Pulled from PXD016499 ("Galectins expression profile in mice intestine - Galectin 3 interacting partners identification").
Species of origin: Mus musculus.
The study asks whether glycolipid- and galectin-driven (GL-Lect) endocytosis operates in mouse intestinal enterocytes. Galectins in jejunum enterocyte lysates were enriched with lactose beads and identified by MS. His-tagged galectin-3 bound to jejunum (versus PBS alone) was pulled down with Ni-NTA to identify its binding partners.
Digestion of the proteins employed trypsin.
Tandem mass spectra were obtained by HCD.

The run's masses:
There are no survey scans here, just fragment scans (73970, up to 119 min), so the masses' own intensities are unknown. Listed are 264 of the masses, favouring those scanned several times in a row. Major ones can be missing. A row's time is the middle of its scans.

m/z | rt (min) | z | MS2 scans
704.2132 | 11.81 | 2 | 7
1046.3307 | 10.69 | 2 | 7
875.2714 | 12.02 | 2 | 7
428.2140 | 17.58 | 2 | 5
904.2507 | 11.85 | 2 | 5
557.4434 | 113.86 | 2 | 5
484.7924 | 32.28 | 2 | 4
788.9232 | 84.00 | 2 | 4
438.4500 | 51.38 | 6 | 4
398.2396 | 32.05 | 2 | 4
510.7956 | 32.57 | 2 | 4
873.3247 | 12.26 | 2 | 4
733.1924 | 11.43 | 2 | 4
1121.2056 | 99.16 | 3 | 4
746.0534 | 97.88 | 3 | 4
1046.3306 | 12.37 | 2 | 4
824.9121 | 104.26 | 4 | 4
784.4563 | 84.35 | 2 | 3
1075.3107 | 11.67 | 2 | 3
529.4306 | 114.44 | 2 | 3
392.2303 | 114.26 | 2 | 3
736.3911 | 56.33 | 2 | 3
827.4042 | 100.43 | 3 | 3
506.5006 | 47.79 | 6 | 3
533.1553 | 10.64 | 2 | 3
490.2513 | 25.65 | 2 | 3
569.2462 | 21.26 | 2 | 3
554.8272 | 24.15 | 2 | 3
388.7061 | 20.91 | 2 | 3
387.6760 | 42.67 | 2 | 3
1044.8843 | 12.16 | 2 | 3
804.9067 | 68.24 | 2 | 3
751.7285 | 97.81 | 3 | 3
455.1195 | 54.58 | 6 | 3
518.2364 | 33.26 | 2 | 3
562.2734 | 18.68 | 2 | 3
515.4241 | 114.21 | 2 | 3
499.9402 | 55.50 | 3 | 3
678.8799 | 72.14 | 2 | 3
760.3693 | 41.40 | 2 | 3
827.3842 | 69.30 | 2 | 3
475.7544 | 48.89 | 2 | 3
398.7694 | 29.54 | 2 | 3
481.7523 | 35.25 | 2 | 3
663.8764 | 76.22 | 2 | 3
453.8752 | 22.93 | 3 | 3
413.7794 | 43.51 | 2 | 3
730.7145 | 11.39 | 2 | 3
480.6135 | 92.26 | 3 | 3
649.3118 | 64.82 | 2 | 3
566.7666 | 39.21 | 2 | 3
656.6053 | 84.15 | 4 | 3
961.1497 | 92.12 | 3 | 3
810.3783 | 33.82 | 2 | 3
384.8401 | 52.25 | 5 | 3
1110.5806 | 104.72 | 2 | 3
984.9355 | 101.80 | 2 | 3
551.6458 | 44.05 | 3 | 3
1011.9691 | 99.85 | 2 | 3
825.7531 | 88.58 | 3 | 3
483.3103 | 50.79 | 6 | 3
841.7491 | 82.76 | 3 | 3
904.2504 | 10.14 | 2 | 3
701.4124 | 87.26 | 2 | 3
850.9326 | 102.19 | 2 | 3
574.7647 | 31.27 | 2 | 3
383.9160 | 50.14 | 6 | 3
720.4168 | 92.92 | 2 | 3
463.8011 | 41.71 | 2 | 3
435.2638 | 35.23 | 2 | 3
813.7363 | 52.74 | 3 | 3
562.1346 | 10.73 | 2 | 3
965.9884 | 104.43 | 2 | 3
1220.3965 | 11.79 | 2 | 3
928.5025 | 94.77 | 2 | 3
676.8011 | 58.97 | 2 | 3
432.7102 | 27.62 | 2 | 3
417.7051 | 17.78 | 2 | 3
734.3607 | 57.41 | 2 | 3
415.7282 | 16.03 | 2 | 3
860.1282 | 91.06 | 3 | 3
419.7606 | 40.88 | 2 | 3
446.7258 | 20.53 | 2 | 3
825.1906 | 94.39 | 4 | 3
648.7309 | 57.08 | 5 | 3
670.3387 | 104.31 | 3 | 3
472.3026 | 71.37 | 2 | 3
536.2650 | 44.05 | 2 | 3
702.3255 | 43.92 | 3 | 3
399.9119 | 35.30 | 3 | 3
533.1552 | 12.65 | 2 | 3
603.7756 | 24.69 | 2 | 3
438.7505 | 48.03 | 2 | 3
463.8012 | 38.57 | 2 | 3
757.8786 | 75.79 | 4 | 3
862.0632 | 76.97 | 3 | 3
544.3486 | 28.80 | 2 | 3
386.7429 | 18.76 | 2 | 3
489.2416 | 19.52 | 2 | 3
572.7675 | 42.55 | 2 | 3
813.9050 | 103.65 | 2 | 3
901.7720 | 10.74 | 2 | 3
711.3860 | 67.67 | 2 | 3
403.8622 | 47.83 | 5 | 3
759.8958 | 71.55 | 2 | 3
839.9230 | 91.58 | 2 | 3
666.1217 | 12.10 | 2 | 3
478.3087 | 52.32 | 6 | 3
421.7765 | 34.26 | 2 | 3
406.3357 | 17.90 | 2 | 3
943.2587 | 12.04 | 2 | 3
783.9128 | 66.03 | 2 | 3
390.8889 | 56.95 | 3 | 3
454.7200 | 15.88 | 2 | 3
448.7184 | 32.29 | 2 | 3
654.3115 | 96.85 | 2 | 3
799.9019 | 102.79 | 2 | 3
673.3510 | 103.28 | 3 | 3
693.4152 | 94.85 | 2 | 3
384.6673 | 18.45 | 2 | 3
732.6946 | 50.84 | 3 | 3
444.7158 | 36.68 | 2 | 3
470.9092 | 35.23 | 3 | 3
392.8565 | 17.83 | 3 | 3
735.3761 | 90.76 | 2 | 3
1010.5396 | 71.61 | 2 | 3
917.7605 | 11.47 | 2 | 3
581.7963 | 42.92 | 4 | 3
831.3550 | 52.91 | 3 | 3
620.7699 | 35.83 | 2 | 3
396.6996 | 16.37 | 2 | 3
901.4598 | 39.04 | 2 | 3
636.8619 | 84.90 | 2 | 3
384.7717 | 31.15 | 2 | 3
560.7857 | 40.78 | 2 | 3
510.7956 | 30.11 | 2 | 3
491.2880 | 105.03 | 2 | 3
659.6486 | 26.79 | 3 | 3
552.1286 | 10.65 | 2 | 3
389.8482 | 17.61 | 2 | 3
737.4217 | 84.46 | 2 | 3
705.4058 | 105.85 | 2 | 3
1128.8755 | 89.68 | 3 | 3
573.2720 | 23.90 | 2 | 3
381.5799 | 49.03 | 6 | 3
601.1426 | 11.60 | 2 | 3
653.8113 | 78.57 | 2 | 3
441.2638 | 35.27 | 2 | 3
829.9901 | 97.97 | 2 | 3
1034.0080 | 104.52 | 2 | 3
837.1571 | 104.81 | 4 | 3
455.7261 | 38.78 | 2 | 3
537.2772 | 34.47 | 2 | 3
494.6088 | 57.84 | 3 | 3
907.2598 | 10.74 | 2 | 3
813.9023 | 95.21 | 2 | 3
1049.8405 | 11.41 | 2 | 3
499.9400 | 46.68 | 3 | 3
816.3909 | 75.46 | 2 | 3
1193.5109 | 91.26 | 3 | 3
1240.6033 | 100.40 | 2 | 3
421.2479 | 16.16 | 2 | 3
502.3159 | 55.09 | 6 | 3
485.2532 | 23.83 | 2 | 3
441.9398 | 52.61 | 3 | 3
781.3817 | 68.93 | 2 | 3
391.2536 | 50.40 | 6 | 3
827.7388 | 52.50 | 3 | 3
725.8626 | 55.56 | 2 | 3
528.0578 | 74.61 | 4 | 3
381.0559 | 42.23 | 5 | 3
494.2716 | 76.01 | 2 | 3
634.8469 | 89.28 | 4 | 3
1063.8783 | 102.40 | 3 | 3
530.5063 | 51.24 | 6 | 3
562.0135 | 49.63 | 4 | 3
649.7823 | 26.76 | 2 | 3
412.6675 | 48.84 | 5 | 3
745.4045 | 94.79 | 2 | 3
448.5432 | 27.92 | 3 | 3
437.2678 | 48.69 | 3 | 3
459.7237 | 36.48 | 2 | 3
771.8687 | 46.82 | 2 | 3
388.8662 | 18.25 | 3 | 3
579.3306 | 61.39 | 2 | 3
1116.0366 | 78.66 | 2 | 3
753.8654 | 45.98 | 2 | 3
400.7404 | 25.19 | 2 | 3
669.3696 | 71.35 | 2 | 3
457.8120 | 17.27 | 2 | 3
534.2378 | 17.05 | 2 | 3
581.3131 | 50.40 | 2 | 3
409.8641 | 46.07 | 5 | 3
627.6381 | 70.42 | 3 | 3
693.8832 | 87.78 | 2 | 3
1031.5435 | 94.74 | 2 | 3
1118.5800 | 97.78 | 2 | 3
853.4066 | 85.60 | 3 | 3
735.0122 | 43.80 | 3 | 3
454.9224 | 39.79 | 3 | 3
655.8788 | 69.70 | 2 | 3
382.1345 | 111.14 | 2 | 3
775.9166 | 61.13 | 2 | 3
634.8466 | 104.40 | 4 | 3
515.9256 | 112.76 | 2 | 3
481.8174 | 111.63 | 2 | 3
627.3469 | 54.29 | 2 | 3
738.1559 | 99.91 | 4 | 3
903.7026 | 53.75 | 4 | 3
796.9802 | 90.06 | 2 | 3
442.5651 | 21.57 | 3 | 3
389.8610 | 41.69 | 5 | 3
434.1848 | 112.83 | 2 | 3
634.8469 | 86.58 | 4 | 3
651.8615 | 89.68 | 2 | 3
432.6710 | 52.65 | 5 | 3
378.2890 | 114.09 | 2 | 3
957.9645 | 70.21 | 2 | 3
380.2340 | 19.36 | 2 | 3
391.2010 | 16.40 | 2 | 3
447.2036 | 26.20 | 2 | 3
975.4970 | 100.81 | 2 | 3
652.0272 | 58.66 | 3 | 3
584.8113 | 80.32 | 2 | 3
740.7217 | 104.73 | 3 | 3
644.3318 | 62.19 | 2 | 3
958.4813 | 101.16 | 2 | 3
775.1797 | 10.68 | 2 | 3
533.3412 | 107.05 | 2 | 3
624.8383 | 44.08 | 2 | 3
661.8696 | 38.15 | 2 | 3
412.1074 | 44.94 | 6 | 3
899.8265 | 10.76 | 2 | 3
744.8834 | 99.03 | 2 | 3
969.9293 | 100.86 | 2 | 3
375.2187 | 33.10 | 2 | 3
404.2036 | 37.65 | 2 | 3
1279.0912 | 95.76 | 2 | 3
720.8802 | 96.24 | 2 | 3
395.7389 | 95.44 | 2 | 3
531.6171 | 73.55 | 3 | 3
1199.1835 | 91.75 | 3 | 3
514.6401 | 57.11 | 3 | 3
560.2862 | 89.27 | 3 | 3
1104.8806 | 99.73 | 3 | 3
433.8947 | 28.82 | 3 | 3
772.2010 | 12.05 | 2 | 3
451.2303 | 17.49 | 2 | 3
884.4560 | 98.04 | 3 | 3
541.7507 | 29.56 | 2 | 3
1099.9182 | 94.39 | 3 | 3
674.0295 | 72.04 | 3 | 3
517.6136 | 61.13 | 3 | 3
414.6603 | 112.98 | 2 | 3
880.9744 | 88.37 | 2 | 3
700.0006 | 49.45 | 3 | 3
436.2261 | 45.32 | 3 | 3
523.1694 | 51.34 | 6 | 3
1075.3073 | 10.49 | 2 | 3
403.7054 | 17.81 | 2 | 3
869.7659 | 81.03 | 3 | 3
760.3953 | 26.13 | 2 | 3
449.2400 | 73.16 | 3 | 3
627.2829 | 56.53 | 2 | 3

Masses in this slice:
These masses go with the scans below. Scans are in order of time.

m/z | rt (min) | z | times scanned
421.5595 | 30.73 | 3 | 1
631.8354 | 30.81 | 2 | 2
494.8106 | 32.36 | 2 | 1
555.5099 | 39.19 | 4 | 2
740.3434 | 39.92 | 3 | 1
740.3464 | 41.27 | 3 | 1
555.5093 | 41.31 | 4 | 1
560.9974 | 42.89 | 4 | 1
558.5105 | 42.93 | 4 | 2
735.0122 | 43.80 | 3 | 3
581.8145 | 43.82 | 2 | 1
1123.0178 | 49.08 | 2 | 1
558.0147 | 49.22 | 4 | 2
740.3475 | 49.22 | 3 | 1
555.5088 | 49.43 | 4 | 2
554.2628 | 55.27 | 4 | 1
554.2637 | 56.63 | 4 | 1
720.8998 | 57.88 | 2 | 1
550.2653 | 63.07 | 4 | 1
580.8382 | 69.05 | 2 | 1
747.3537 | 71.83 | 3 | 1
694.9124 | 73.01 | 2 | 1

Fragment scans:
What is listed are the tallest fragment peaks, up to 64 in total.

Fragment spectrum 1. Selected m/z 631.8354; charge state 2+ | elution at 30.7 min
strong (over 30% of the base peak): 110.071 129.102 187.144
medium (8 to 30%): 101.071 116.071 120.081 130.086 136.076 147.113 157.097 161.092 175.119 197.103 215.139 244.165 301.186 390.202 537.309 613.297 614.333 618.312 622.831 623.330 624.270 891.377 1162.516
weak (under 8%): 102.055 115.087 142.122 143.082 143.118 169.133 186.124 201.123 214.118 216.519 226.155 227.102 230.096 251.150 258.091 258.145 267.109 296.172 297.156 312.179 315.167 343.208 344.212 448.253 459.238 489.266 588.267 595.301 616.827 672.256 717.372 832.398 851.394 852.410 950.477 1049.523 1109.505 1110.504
Marked peaks: 175.119 y1 +R | 624.270 y6 | 851.394 y8 +NI | 950.477 y9 +V | 1049.523 y10 +V | 197.103 b2-NH3 | 296.172 b3-NH3 | 622.831 prec-H2O++ | 623.330 prec-NH3++
Peptide candidates:
1. GRVVNISSSMGR	good

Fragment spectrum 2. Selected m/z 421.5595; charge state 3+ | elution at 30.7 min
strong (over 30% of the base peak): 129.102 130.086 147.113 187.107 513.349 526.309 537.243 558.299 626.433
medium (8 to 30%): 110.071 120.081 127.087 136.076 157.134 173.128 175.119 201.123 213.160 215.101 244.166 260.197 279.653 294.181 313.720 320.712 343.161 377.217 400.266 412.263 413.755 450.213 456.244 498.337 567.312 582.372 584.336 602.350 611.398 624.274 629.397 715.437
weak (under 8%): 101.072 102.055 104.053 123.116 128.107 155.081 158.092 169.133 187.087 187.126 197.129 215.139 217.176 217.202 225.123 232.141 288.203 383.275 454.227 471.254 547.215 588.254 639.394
Marked peaks: 175.119 y1 +R | 232.141 y2 +G | 450.213 y4 +SM | 537.243 y5 +S | 624.274 y6 +S | 412.263 b4 | 526.309 b5 +N | 639.394 b6 +I | 158.092 y1-NH3 | 611.398 a6 | 104.053 imm M
Peptide candidates:
1. GRVVNISSSMGR	firm
Another precursor seems to contribute: KLNDLIK/2 at m/z 422.27, with 147.113 y1 | 260.197 y2 | 471.254 b4 | 584.336 b5 | 602.350 y5 | 715.437 y6

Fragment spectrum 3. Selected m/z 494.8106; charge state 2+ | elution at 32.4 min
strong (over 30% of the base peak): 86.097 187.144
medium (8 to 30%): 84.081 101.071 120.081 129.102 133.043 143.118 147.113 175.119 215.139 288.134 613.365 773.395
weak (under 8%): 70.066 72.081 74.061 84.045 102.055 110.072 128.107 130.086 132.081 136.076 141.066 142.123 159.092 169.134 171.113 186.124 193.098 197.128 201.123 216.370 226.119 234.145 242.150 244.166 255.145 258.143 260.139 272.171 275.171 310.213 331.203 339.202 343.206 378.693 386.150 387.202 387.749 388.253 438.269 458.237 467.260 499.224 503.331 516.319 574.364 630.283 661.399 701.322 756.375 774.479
Marked peaks: 175.119 y1 +R | 503.331 y4 +KSI | 574.364 y5 +A | 661.399 y6 +S | 331.203 y6++ | 774.479 y7 +L | 387.749 y7++ | 438.269 y8++ +T | 215.139 b2 +LT | 197.128 b2-H2O | 310.213 b3-H2O | 187.144 a2 | 74.061 imm T | 84.081 imm K-NH3 | 86.097 imm L/I
Peptide candidates:
1. LTLSAKSIR	firm

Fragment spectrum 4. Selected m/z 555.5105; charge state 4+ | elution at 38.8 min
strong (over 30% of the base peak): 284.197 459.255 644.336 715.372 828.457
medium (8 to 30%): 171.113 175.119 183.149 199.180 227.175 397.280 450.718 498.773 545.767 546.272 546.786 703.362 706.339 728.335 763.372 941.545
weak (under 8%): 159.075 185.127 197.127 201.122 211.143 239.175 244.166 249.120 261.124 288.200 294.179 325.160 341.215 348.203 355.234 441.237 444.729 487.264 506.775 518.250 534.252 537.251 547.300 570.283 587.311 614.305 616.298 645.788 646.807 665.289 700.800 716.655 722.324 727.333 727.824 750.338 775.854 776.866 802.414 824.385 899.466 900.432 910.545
Marked peaks: 294.179 y2 +FK | 325.160 y5++ +PEE | 706.339 y6 +G | 900.432 y16++ | 716.655 y19+++ +SFN | 159.075 b2 +AS | 665.289 b12++ | 700.800 b13++ +A | 534.252 y4-H2O
Peptide candidates:
1. ASFNH[Oxidation]FDKDHGGALGPEEFK	speculative
2. ASFNHFDKDH[Oxidation]GGALGPEEFK	speculative

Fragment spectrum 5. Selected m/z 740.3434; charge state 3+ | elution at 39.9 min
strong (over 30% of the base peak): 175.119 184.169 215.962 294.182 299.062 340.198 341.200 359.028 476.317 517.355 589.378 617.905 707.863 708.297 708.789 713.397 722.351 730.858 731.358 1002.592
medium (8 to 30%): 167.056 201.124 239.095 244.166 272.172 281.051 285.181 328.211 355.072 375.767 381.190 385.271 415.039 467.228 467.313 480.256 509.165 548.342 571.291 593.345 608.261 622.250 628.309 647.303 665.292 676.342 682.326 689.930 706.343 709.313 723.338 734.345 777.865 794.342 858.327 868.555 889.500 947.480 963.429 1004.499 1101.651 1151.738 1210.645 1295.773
Marked peaks: 294.182 y2 +FK | 706.343 y6 | 947.480 y9 +GAL | 1004.499 y10 +G | 571.291 y11++ +H | 963.429 b8 | 608.261 b10++ +DH | 665.292 b12++ +GG | 734.345 prec-H2O+++
Peptide candidates:
1. ASFNH[Oxidation]FDKDHGGALGPEEFK	speculative
2. ASFNHFDKDH[Oxidation]GGALGPEEFK	speculative

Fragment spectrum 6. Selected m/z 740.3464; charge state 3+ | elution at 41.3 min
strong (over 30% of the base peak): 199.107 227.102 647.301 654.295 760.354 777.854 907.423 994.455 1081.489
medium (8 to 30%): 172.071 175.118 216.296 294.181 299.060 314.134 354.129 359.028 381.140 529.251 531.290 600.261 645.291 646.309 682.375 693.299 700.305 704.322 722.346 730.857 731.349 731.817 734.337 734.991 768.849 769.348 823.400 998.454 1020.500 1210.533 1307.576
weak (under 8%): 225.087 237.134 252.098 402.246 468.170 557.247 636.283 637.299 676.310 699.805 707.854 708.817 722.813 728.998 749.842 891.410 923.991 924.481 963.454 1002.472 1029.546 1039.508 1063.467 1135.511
Marked peaks: 294.181 y2 +FK | 722.346 y6 | 1020.500 y10 | 557.247 b5 | 704.322 b6 +F | 600.261 b10++ | 777.854 b15++ | 647.301 y5-H2O | 1002.472 y10-H2O | 749.842 y14-NH3++ | 891.410 y16-H2O++ | 768.849 b15-H2O++ | 769.348 b15-NH3++ | 529.251 a5 | 734.337 prec-H2O+++
Peptide candidates:
1. ASFNHFDKDHGGALGP[Oxidation]EEFK	speculative

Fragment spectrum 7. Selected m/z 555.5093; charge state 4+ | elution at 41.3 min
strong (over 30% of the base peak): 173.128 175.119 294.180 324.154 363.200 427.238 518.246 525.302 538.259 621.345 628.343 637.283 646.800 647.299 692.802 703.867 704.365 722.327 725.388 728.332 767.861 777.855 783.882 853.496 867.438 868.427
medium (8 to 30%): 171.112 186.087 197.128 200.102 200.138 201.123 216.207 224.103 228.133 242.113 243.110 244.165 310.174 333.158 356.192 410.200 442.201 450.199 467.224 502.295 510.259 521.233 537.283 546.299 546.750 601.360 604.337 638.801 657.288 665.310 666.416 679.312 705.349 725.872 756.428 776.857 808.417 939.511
Marked peaks: 294.180 y2 +FK | 665.310 y5 +P[Oxidation]EE | 333.158 y5++ | 722.327 y6 +G | 657.288 b12++ | 692.802 b13++ +A | 777.855 b15++ +LG | 647.299 y5-H2O | 324.154 y5-H2O++
Peptide candidates:
1. ASFNHFDKDHGGALGP[Oxidation]EEFK	speculative

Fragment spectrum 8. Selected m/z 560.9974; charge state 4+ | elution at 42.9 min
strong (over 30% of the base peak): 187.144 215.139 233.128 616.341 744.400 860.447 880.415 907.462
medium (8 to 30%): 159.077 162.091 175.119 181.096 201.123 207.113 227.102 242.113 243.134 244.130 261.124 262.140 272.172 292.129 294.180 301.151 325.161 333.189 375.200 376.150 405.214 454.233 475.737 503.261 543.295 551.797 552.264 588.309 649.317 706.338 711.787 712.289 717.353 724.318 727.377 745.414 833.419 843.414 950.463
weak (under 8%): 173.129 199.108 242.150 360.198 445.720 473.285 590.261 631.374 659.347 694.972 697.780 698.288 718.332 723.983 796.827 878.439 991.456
Marked peaks: 294.180 y2 +FK | 552.264 y4 +EE | 649.317 y5 +P | 325.161 y5++ | 706.338 y6 +G | 694.972 y18+++ | 723.983 y19+++ +S | 159.077 b2 +AS | 711.787 b13++ | 796.827 b15++ +LG | 405.214 y3-H2O | 712.289 b13++ isotope | 724.318 y19+++ isotope
Peptide candidates:
1. ASFNHFDKDHGGALGPEEFK + a calcium ion in place of two protons (+37.947 Da) (site open)	tentative

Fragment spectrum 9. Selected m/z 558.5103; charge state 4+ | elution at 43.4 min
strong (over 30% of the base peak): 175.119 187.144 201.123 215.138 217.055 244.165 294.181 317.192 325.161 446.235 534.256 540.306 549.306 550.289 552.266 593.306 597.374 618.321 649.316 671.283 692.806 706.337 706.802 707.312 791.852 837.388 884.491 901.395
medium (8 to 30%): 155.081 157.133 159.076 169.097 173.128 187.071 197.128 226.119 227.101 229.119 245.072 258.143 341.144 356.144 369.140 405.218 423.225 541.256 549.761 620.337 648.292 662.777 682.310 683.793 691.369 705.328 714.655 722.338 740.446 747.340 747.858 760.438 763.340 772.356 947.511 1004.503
Marked peaks: 294.181 y2 +FK | 423.225 y3 +E | 552.266 y4 +E | 649.316 y5 +P | 325.161 y5++ | 706.337 y6 +G | 1004.503 y10 | 187.071 b2 +[Formyl]-AS | 671.283 b12++ | 706.802 b13++ +A | 763.340 b14++ +L | 791.852 b15++ +G | 534.256 y4-H2O | 662.777 b12-NH3++ | 159.076 a2 | 356.144 internal PEE
Peptide candidates:
1. [Formyl]-ASFNHFDKDHGGALGPEEFK	speculative
2. AS[Formyl]FNHFDKDHGGALGPEEFK	speculative

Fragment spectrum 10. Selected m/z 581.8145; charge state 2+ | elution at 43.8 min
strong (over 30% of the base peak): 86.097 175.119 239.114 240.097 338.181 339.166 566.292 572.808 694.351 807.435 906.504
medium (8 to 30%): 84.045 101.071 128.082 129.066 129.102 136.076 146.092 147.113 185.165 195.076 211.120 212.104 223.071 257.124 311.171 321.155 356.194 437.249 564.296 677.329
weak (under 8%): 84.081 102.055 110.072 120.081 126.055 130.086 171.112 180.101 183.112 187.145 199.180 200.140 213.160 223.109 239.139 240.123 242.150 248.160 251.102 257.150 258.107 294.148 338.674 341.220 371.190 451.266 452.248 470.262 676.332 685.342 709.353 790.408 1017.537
Marked peaks: 175.119 y1 +R | 338.181 y2 +Y | 437.249 y3 +V | 566.292 y4 +E | 694.351 y5 +Q | 807.435 y6 +L | 906.504 y7 +V | 257.124 b2 +QQ | 356.194 b3 +V | 321.155 y2-NH3 | 677.329 y5-NH3 | 338.674 y5-H2O++ | 790.408 y6-NH3 | 1017.537 y8-NH3 | 239.114 b2-H2O | 240.097 b2-NH3 | 339.166 b3-NH3 | 451.266 b4-H2O | 452.248 b4-NH3 | 709.353 b6-NH3 | 101.071 a1 | 572.808 prec-H2O++ | 185.165 internal VL-CO | 213.160 internal VL | 242.150 internal LQ | 258.107 internal QE | 341.220 internal QVL | 371.190 internal LQE | 470.262 internal VLQE | 84.045 imm E-H2O | 86.097 imm L/I | 102.055 imm E | 136.076 imm Y
Peptide candidates:
1. QQVLQEVYR	firm

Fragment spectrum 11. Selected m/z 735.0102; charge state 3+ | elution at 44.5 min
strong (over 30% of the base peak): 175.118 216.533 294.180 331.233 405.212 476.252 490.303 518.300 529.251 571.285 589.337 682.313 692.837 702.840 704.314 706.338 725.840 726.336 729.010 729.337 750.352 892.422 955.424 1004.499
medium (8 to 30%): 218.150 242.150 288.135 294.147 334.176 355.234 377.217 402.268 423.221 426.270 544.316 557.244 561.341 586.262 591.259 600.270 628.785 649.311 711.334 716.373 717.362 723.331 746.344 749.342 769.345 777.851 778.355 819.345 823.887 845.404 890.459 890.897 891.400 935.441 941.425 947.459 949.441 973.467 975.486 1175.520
Marked peaks: 294.180 y2 +FK | 423.221 y3 +E | 649.311 y5 +PE | 706.338 y6 +G | 890.459 y8 +AL | 1004.499 y10 +GG | 571.285 y11++ +H | 692.837 y13++ +KD | 750.352 y14++ +D | 823.887 y15++ +F | 892.422 y16++ +H | 949.441 y17++ +N | 711.334 y19+++ +SF | 557.244 b5 | 704.314 b6 +F | 819.345 b7 +D | 600.270 b10++ +KDH | 628.785 b11++ +G | 749.342 b14++ +GAL | 777.851 b15++ +G | 890.897 b17++ +PE | 955.424 b18++ +E | 405.212 y3-H2O | 288.135 b3-H2O | 591.259 b10-H2O++ | 769.345 b15-NH3++ | 529.251 a5 | 729.010 prec-H2O+++ | 729.337 prec-NH3+++ | 242.150 internal GAL | 778.355 b15++ isotope | 891.400 b17++ isotope
Peptide candidates:
1. ASFNHFDKDHGGALGPEEFK	firm

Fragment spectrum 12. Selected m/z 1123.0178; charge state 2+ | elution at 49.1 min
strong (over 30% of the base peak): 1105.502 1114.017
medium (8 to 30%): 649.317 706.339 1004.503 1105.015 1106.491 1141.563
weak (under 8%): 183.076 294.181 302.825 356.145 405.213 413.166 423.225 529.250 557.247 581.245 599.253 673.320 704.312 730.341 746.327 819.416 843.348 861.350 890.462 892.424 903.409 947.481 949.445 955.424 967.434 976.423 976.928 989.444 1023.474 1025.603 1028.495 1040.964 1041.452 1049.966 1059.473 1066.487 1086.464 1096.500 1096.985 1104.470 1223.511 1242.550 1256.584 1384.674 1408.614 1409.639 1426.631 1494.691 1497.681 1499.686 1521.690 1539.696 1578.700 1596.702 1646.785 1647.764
Against scan 11, this peptide measures about 42.01 Da heavier. The peaks in common include that scan's y2, y3, y5, y6, y8, y10, y16++ and y17++. Moved by the same mass, divided by the ion's charge: scan 11's b5 to 599.253, b6 to 746.327, b7 to 861.350, b18++ to 976.423.
Marked peaks: 294.181 y2 +FK | 423.225 y3 +E | 649.317 y5 +PE | 706.339 y6 +G | 819.416 y7 +L | 890.462 y8 +A | 947.481 y9 +G | 1004.503 y10 +G | 1141.563 y11 +H | 1256.584 y12 +D | 1384.674 y13 +K | 1499.686 y14 +D | 1646.785 y15 +F | 892.424 y16++ +H | 949.445 y17++ +N | 1066.487 y19++ +SF | 599.253 b5 | 746.327 b6 +F | 861.350 b7 +D | 989.444 b8 +K | 1104.470 b9 +D | 1426.631 b13 | 1539.696 b14 +L | 1596.702 b15 +G | 976.423 b18++ +PEE | 1049.966 b19++ +F | 405.213 y3-H2O | 183.076 b2-H2O | 581.245 b5-H2O | 843.348 b7-H2O | 1086.464 b9-H2O | 1223.511 b10-H2O | 1408.614 b13-H2O | 1521.690 b14-H2O | 1578.700 b15-H2O | 903.409 b17-NH3++ | 967.434 b18-H2O++ | 1040.964 b19-H2O++ | 1041.452 b19-NH3++ | 1114.017 prec-H2O++ | 356.145 internal PEE | 413.166 internal GPEE | 976.928 b18++ isotope
Peptide candidates:
1. [Acetyl]-ASFNHFDKDHGGALGPEEFK	good

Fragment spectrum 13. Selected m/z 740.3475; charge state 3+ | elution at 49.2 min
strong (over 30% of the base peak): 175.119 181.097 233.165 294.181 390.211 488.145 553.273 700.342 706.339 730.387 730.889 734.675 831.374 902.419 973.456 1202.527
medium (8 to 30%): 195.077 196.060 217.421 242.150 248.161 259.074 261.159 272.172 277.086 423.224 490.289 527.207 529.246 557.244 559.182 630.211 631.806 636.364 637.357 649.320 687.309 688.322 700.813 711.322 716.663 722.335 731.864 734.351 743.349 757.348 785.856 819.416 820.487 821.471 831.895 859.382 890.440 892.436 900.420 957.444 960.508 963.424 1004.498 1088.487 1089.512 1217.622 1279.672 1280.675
Marked peaks: 294.181 y2 +FK | 423.224 y3 +E | 649.320 y5 +PE | 706.339 y6 +G | 819.416 y7 +L | 1004.498 y10 +GGA | 831.895 y15++ | 900.420 y16++ +H | 957.444 y17++ +N | 716.663 y19+++ +SF | 557.244 b5 | 757.348 b14++ | 785.856 b15++ +G | 963.424 b18++ +PEE | 688.322 y6-H2O | 734.675 prec-NH3+++ | 242.150 internal GAL
Peptide candidates:
1. ASFNHFDKDH[Oxidation]GGALGPEEFK	tentative

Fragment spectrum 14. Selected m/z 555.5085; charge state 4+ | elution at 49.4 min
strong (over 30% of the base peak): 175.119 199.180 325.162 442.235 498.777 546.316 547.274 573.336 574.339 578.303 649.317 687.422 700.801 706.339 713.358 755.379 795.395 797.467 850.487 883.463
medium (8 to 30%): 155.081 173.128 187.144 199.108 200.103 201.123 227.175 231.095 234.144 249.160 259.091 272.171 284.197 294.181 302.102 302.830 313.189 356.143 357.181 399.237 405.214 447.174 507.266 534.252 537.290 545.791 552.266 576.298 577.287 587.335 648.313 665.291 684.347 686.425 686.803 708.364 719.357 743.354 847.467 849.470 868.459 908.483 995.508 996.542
Marked peaks: 294.181 y2 +FK | 552.266 y4 +EE | 649.317 y5 +P | 325.162 y5++ | 706.339 y6 +G | 665.291 b12++ | 700.801 b13++ +A | 405.214 y3-H2O | 534.252 y4-H2O
Peptide candidates:
1. ASFNHFDKDH[Oxidation]GGALGPEEFK	speculative
2. ASFNH[Oxidation]FDKDHGGALGPEEFK	speculative

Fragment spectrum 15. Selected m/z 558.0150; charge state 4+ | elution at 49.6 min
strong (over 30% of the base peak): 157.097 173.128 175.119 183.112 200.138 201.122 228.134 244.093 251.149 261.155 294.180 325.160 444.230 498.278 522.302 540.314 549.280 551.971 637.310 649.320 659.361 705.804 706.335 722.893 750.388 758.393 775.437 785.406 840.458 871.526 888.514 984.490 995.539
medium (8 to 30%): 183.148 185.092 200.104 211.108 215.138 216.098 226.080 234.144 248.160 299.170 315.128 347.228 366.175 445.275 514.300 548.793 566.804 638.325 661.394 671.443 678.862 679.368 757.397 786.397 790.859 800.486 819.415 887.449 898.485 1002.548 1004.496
Marked peaks: 294.180 y2 +FK | 649.320 y5 +PEE | 325.160 y5++ | 706.335 y6 +G | 819.415 y7 +L | 1004.496 y10 +GGA | 185.092 b2 +[Delta:H(2)C(2)]-AS | 705.804 b13++ | 790.859 b15++ +LG | 157.097 a2
Peptide candidates:
1. [Delta:H(2)C(2)]-ASFNHFDKDHGGALGPEEFK	speculative

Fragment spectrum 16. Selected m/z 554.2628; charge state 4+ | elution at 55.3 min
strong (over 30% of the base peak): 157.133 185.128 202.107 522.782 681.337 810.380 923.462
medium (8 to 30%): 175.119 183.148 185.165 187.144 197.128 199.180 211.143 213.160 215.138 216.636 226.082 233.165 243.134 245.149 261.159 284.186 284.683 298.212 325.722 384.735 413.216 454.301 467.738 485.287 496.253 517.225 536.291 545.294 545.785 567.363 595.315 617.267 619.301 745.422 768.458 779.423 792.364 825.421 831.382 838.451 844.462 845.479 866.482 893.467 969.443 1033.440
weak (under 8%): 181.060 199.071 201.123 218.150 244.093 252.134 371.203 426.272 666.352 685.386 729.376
Marked peaks: 371.203 y3 +HSK | 617.267 y5 +MD | 1033.440 y9 | 517.225 y9++ | 244.093 b2 +EN | 969.443 y9-CH4SO | 226.082 b2-H2O
Peptide candidates:
1. ENPLVNYTHLPTAM[Oxidation]MDHSK	fair
2. ENPLVNYTHLPTAMM[Oxidation]DHSK	speculative
Another precursor seems to contribute: ALIEGQFMAK/2 at m/z 554.30, with 185.128 b2 | 218.150 y2 | 298.212 b3 | 681.337 y6 | 810.380 y7 | 923.462 y8

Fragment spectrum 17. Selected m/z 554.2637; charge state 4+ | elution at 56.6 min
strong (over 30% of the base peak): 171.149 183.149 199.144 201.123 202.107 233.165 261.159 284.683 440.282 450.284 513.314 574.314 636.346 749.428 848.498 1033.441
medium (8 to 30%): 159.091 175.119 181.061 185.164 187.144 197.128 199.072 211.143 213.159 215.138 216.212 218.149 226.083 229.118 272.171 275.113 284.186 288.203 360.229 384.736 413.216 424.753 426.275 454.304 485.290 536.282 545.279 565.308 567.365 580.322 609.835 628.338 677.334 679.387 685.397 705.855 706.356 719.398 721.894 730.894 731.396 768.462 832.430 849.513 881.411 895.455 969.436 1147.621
Marked peaks: 1033.441 y9 | 226.083 b2-H2O | 536.282 b5-NH3
Peptide candidates:
1. ENPLVNYTHLPTAMM[Oxidation]DHSK	speculative
2. ENPLVNYTHLPTAM[Oxidation]MDHSK	speculative
Another precursor seems to contribute: FIVIADFRK/2 at m/z 554.83, with 261.159 b2 | 360.229 b3 | 450.284 y3 | 565.308 y4 | 636.346 y5 | 749.428 y6 | 848.498 y7

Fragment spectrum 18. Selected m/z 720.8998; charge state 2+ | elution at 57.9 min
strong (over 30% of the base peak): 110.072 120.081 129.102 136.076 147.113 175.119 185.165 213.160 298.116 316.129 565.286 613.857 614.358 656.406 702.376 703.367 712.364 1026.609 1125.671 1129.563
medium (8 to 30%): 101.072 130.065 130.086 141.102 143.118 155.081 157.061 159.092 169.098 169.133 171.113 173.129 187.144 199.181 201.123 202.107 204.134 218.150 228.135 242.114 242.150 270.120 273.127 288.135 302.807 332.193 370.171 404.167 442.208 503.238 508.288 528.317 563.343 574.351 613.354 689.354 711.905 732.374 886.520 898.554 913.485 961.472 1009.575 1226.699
Marked peaks: 147.113 y1 +K | 218.150 y2 +A | 332.193 y3 +N | 528.317 y5 +PV | 898.554 y8 +TLR | 1026.609 y9 +Q | 1125.671 y10 +V | 563.343 y10++ | 316.129 b2 +[Acetyl]-SW | 913.485 b7 | 129.102 y1-H2O | 130.086 y1-NH3 | 201.123 y2-NH3 | 1009.575 y9-NH3 | 298.116 b2-H2O | 288.135 a2 | 711.905 prec-H2O++ | 101.072 imm Q | 159.092 imm W
Peptide candidates:
1. [Acetyl]-SWVQTLRPVNAK	good

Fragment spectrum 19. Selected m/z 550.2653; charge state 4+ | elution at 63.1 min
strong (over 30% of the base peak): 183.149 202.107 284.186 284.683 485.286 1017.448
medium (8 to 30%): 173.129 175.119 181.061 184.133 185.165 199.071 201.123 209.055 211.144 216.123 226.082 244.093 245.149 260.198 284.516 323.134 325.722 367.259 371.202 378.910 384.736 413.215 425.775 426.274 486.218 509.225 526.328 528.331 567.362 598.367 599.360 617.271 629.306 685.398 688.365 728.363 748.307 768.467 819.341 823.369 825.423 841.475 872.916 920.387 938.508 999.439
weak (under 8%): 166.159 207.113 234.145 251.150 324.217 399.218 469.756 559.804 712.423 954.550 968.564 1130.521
Marked peaks: 234.145 y2 +SK | 371.202 y3 +H | 486.218 y4 +D | 617.271 y5 +M | 748.307 y6 +M | 819.341 y7 +A | 920.387 y8 +T | 1017.448 y9 +P | 509.225 y9++ | 1130.521 y10 +L | 823.369 y14++ | 872.916 y15++ +V | 244.093 b2 +EN | 999.439 y9-H2O | 226.082 b2-H2O | 323.134 b3-H2O | 688.365 internal PLVNYT
Peptide candidates:
1. ENPLVNYTHLPTAMMDHSK	firm

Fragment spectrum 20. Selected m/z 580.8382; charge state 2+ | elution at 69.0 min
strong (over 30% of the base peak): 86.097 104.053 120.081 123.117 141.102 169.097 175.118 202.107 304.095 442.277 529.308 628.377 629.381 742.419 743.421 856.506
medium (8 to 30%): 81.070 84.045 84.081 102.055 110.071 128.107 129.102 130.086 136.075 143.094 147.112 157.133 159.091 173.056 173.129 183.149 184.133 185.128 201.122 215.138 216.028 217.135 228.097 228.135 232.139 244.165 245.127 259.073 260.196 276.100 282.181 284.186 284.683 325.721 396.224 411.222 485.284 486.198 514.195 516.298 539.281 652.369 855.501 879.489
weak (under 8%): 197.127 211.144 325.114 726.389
Marked peaks: 147.112 y1 +K | 411.222 y3 +YT | 539.281 y4 +Q | 652.369 y5 +I | 879.489 y7 +NL | 169.097 b2 +[Delta:H(2)C(2)]-AA | 282.181 b3 +I | 396.224 b4 +N | 129.102 y1-H2O | 130.086 y1-NH3 | 141.102 a2 | 84.045 imm Q-NH3 | 84.081 imm K-NH3 | 86.097 imm L/I | 136.075 imm Y
Peptide candidates:
1. [Delta:H(2)C(2)]-AAINLIQYTK	fair

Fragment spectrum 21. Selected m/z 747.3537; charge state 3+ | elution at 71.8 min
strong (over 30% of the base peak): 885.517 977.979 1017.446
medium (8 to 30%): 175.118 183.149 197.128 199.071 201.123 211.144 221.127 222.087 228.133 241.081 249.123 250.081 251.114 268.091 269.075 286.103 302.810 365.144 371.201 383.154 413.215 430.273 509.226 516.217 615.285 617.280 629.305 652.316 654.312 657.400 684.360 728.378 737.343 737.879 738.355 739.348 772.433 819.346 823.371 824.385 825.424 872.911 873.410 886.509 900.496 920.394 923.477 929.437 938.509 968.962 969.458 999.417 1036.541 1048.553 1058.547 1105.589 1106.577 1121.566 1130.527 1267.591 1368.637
Relative to scan 19, the neutral mass is about 42.01 Da heavier. The peaks in common include scan 19's y3, y7, y8, y9, y9++, y10, y14++ and y15++. Moved by the same mass: that scan's b2 to 286.103.
Marked peaks: 371.201 y3 +HSK | 819.346 y7 | 920.394 y8 +T | 1017.446 y9 +P | 509.226 y9++ | 1130.527 y10 +L | 1267.591 y11 +H | 1368.637 y12 +T | 823.371 y14++ +NY | 872.911 y15++ +V | 929.437 y16++ +L | 977.979 y17++ +P | 286.103 b2 +[Acetyl]-EN | 383.154 b3 +P | 968.962 y17-H2O++ | 969.458 y17-NH3++ | 268.091 b2-H2O | 269.075 b2-NH3 | 365.144 b3-H2O | 652.316 b11-NH3++ | 737.879 b13-H2O++ | 738.355 b13-NH3++ | 183.149 internal PL-CO | 211.144 internal PL | 516.217 internal NYTH | 873.410 y15++ isotope
Peptide candidates:
1. [Acetyl]-ENPLVNYTHLPTAMMDHSK	fair

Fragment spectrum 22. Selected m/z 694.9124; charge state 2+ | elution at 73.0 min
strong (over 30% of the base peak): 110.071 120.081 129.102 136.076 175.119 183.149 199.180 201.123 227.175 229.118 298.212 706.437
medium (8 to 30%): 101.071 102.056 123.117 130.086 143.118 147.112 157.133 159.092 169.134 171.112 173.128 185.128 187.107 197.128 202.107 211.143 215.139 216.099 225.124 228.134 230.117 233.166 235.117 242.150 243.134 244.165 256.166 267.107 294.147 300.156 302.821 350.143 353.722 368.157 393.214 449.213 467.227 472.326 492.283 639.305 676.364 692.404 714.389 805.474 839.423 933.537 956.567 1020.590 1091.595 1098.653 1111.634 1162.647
Marked peaks: 147.112 y1 +K | 294.147 y2 +M[Oxidation] | 393.214 y3 +V | 492.283 y4 +V | 692.404 y6 +SL | 805.474 y7 +L | 933.537 y9 +GA | 1020.590 y10 +S | 1091.595 y11 +A | 1162.647 y12 +A | 227.175 b2 +IL | 298.212 b3 +A | 129.102 y1-H2O | 130.086 y1-NH3 | 1098.653 y12-CH4SO | 199.180 a2 | 216.099 internal ASG | 242.150 internal GAL | 256.166 internal LAA
Peptide candidates:
1. ILAASGALSLVVM[Oxidation]K	firm

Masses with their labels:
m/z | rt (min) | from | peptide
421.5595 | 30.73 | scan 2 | GRVVNISSSMGR
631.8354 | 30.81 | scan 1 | GRVVNISSSMGR
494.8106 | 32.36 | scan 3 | LTLSAKSIR
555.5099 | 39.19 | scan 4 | ASFNH[Oxidation]FDKDHGGALGPEEFK (only a guess)
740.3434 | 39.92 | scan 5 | ASFNH[Oxidation]FDKDHGGALGPEEFK (only a guess)
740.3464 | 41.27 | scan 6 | ASFNHFDKDHGGALGP[Oxidation]EEFK (only a guess)
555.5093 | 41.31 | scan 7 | ASFNHFDKDHGGALGP[Oxidation]EEFK (only a guess)
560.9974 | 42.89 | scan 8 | ASFNHFDKDHGGALGPEEFK with a calcium ion in place of two protons (+37.947 Da) (unlocalised) (only a guess)
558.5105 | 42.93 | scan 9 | [Formyl]-ASFNHFDKDHGGALGPEEFK (only a guess)
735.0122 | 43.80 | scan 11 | ASFNHFDKDHGGALGPEEFK
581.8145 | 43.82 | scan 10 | QQVLQEVYR
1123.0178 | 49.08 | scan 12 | [Acetyl]-ASFNHFDKDHGGALGPEEFK
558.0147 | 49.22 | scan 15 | [Delta:H(2)C(2)]-ASFNHFDKDHGGALGPEEFK (only a guess)
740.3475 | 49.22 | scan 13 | ASFNHFDKDH[Oxidation]GGALGPEEFK (only a guess)
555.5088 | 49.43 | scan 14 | ASFNHFDKDH[Oxidation]GGALGPEEFK (only a guess)
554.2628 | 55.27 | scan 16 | ENPLVNYTHLPTAM[Oxidation]MDHSK (site uncertain)
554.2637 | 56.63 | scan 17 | ENPLVNYTHLPTAMM[Oxidation]DHSK (only a guess)
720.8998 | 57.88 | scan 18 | [Acetyl]-SWVQTLRPVNAK
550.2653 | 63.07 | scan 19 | ENPLVNYTHLPTAMMDHSK
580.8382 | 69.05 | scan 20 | [Delta:H(2)C(2)]-AAINLIQYTK (uncertain)
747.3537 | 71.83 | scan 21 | [Acetyl]-ENPLVNYTHLPTAMMDHSK (uncertain)
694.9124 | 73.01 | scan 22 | ILAASGALSLVVM[Oxidation]K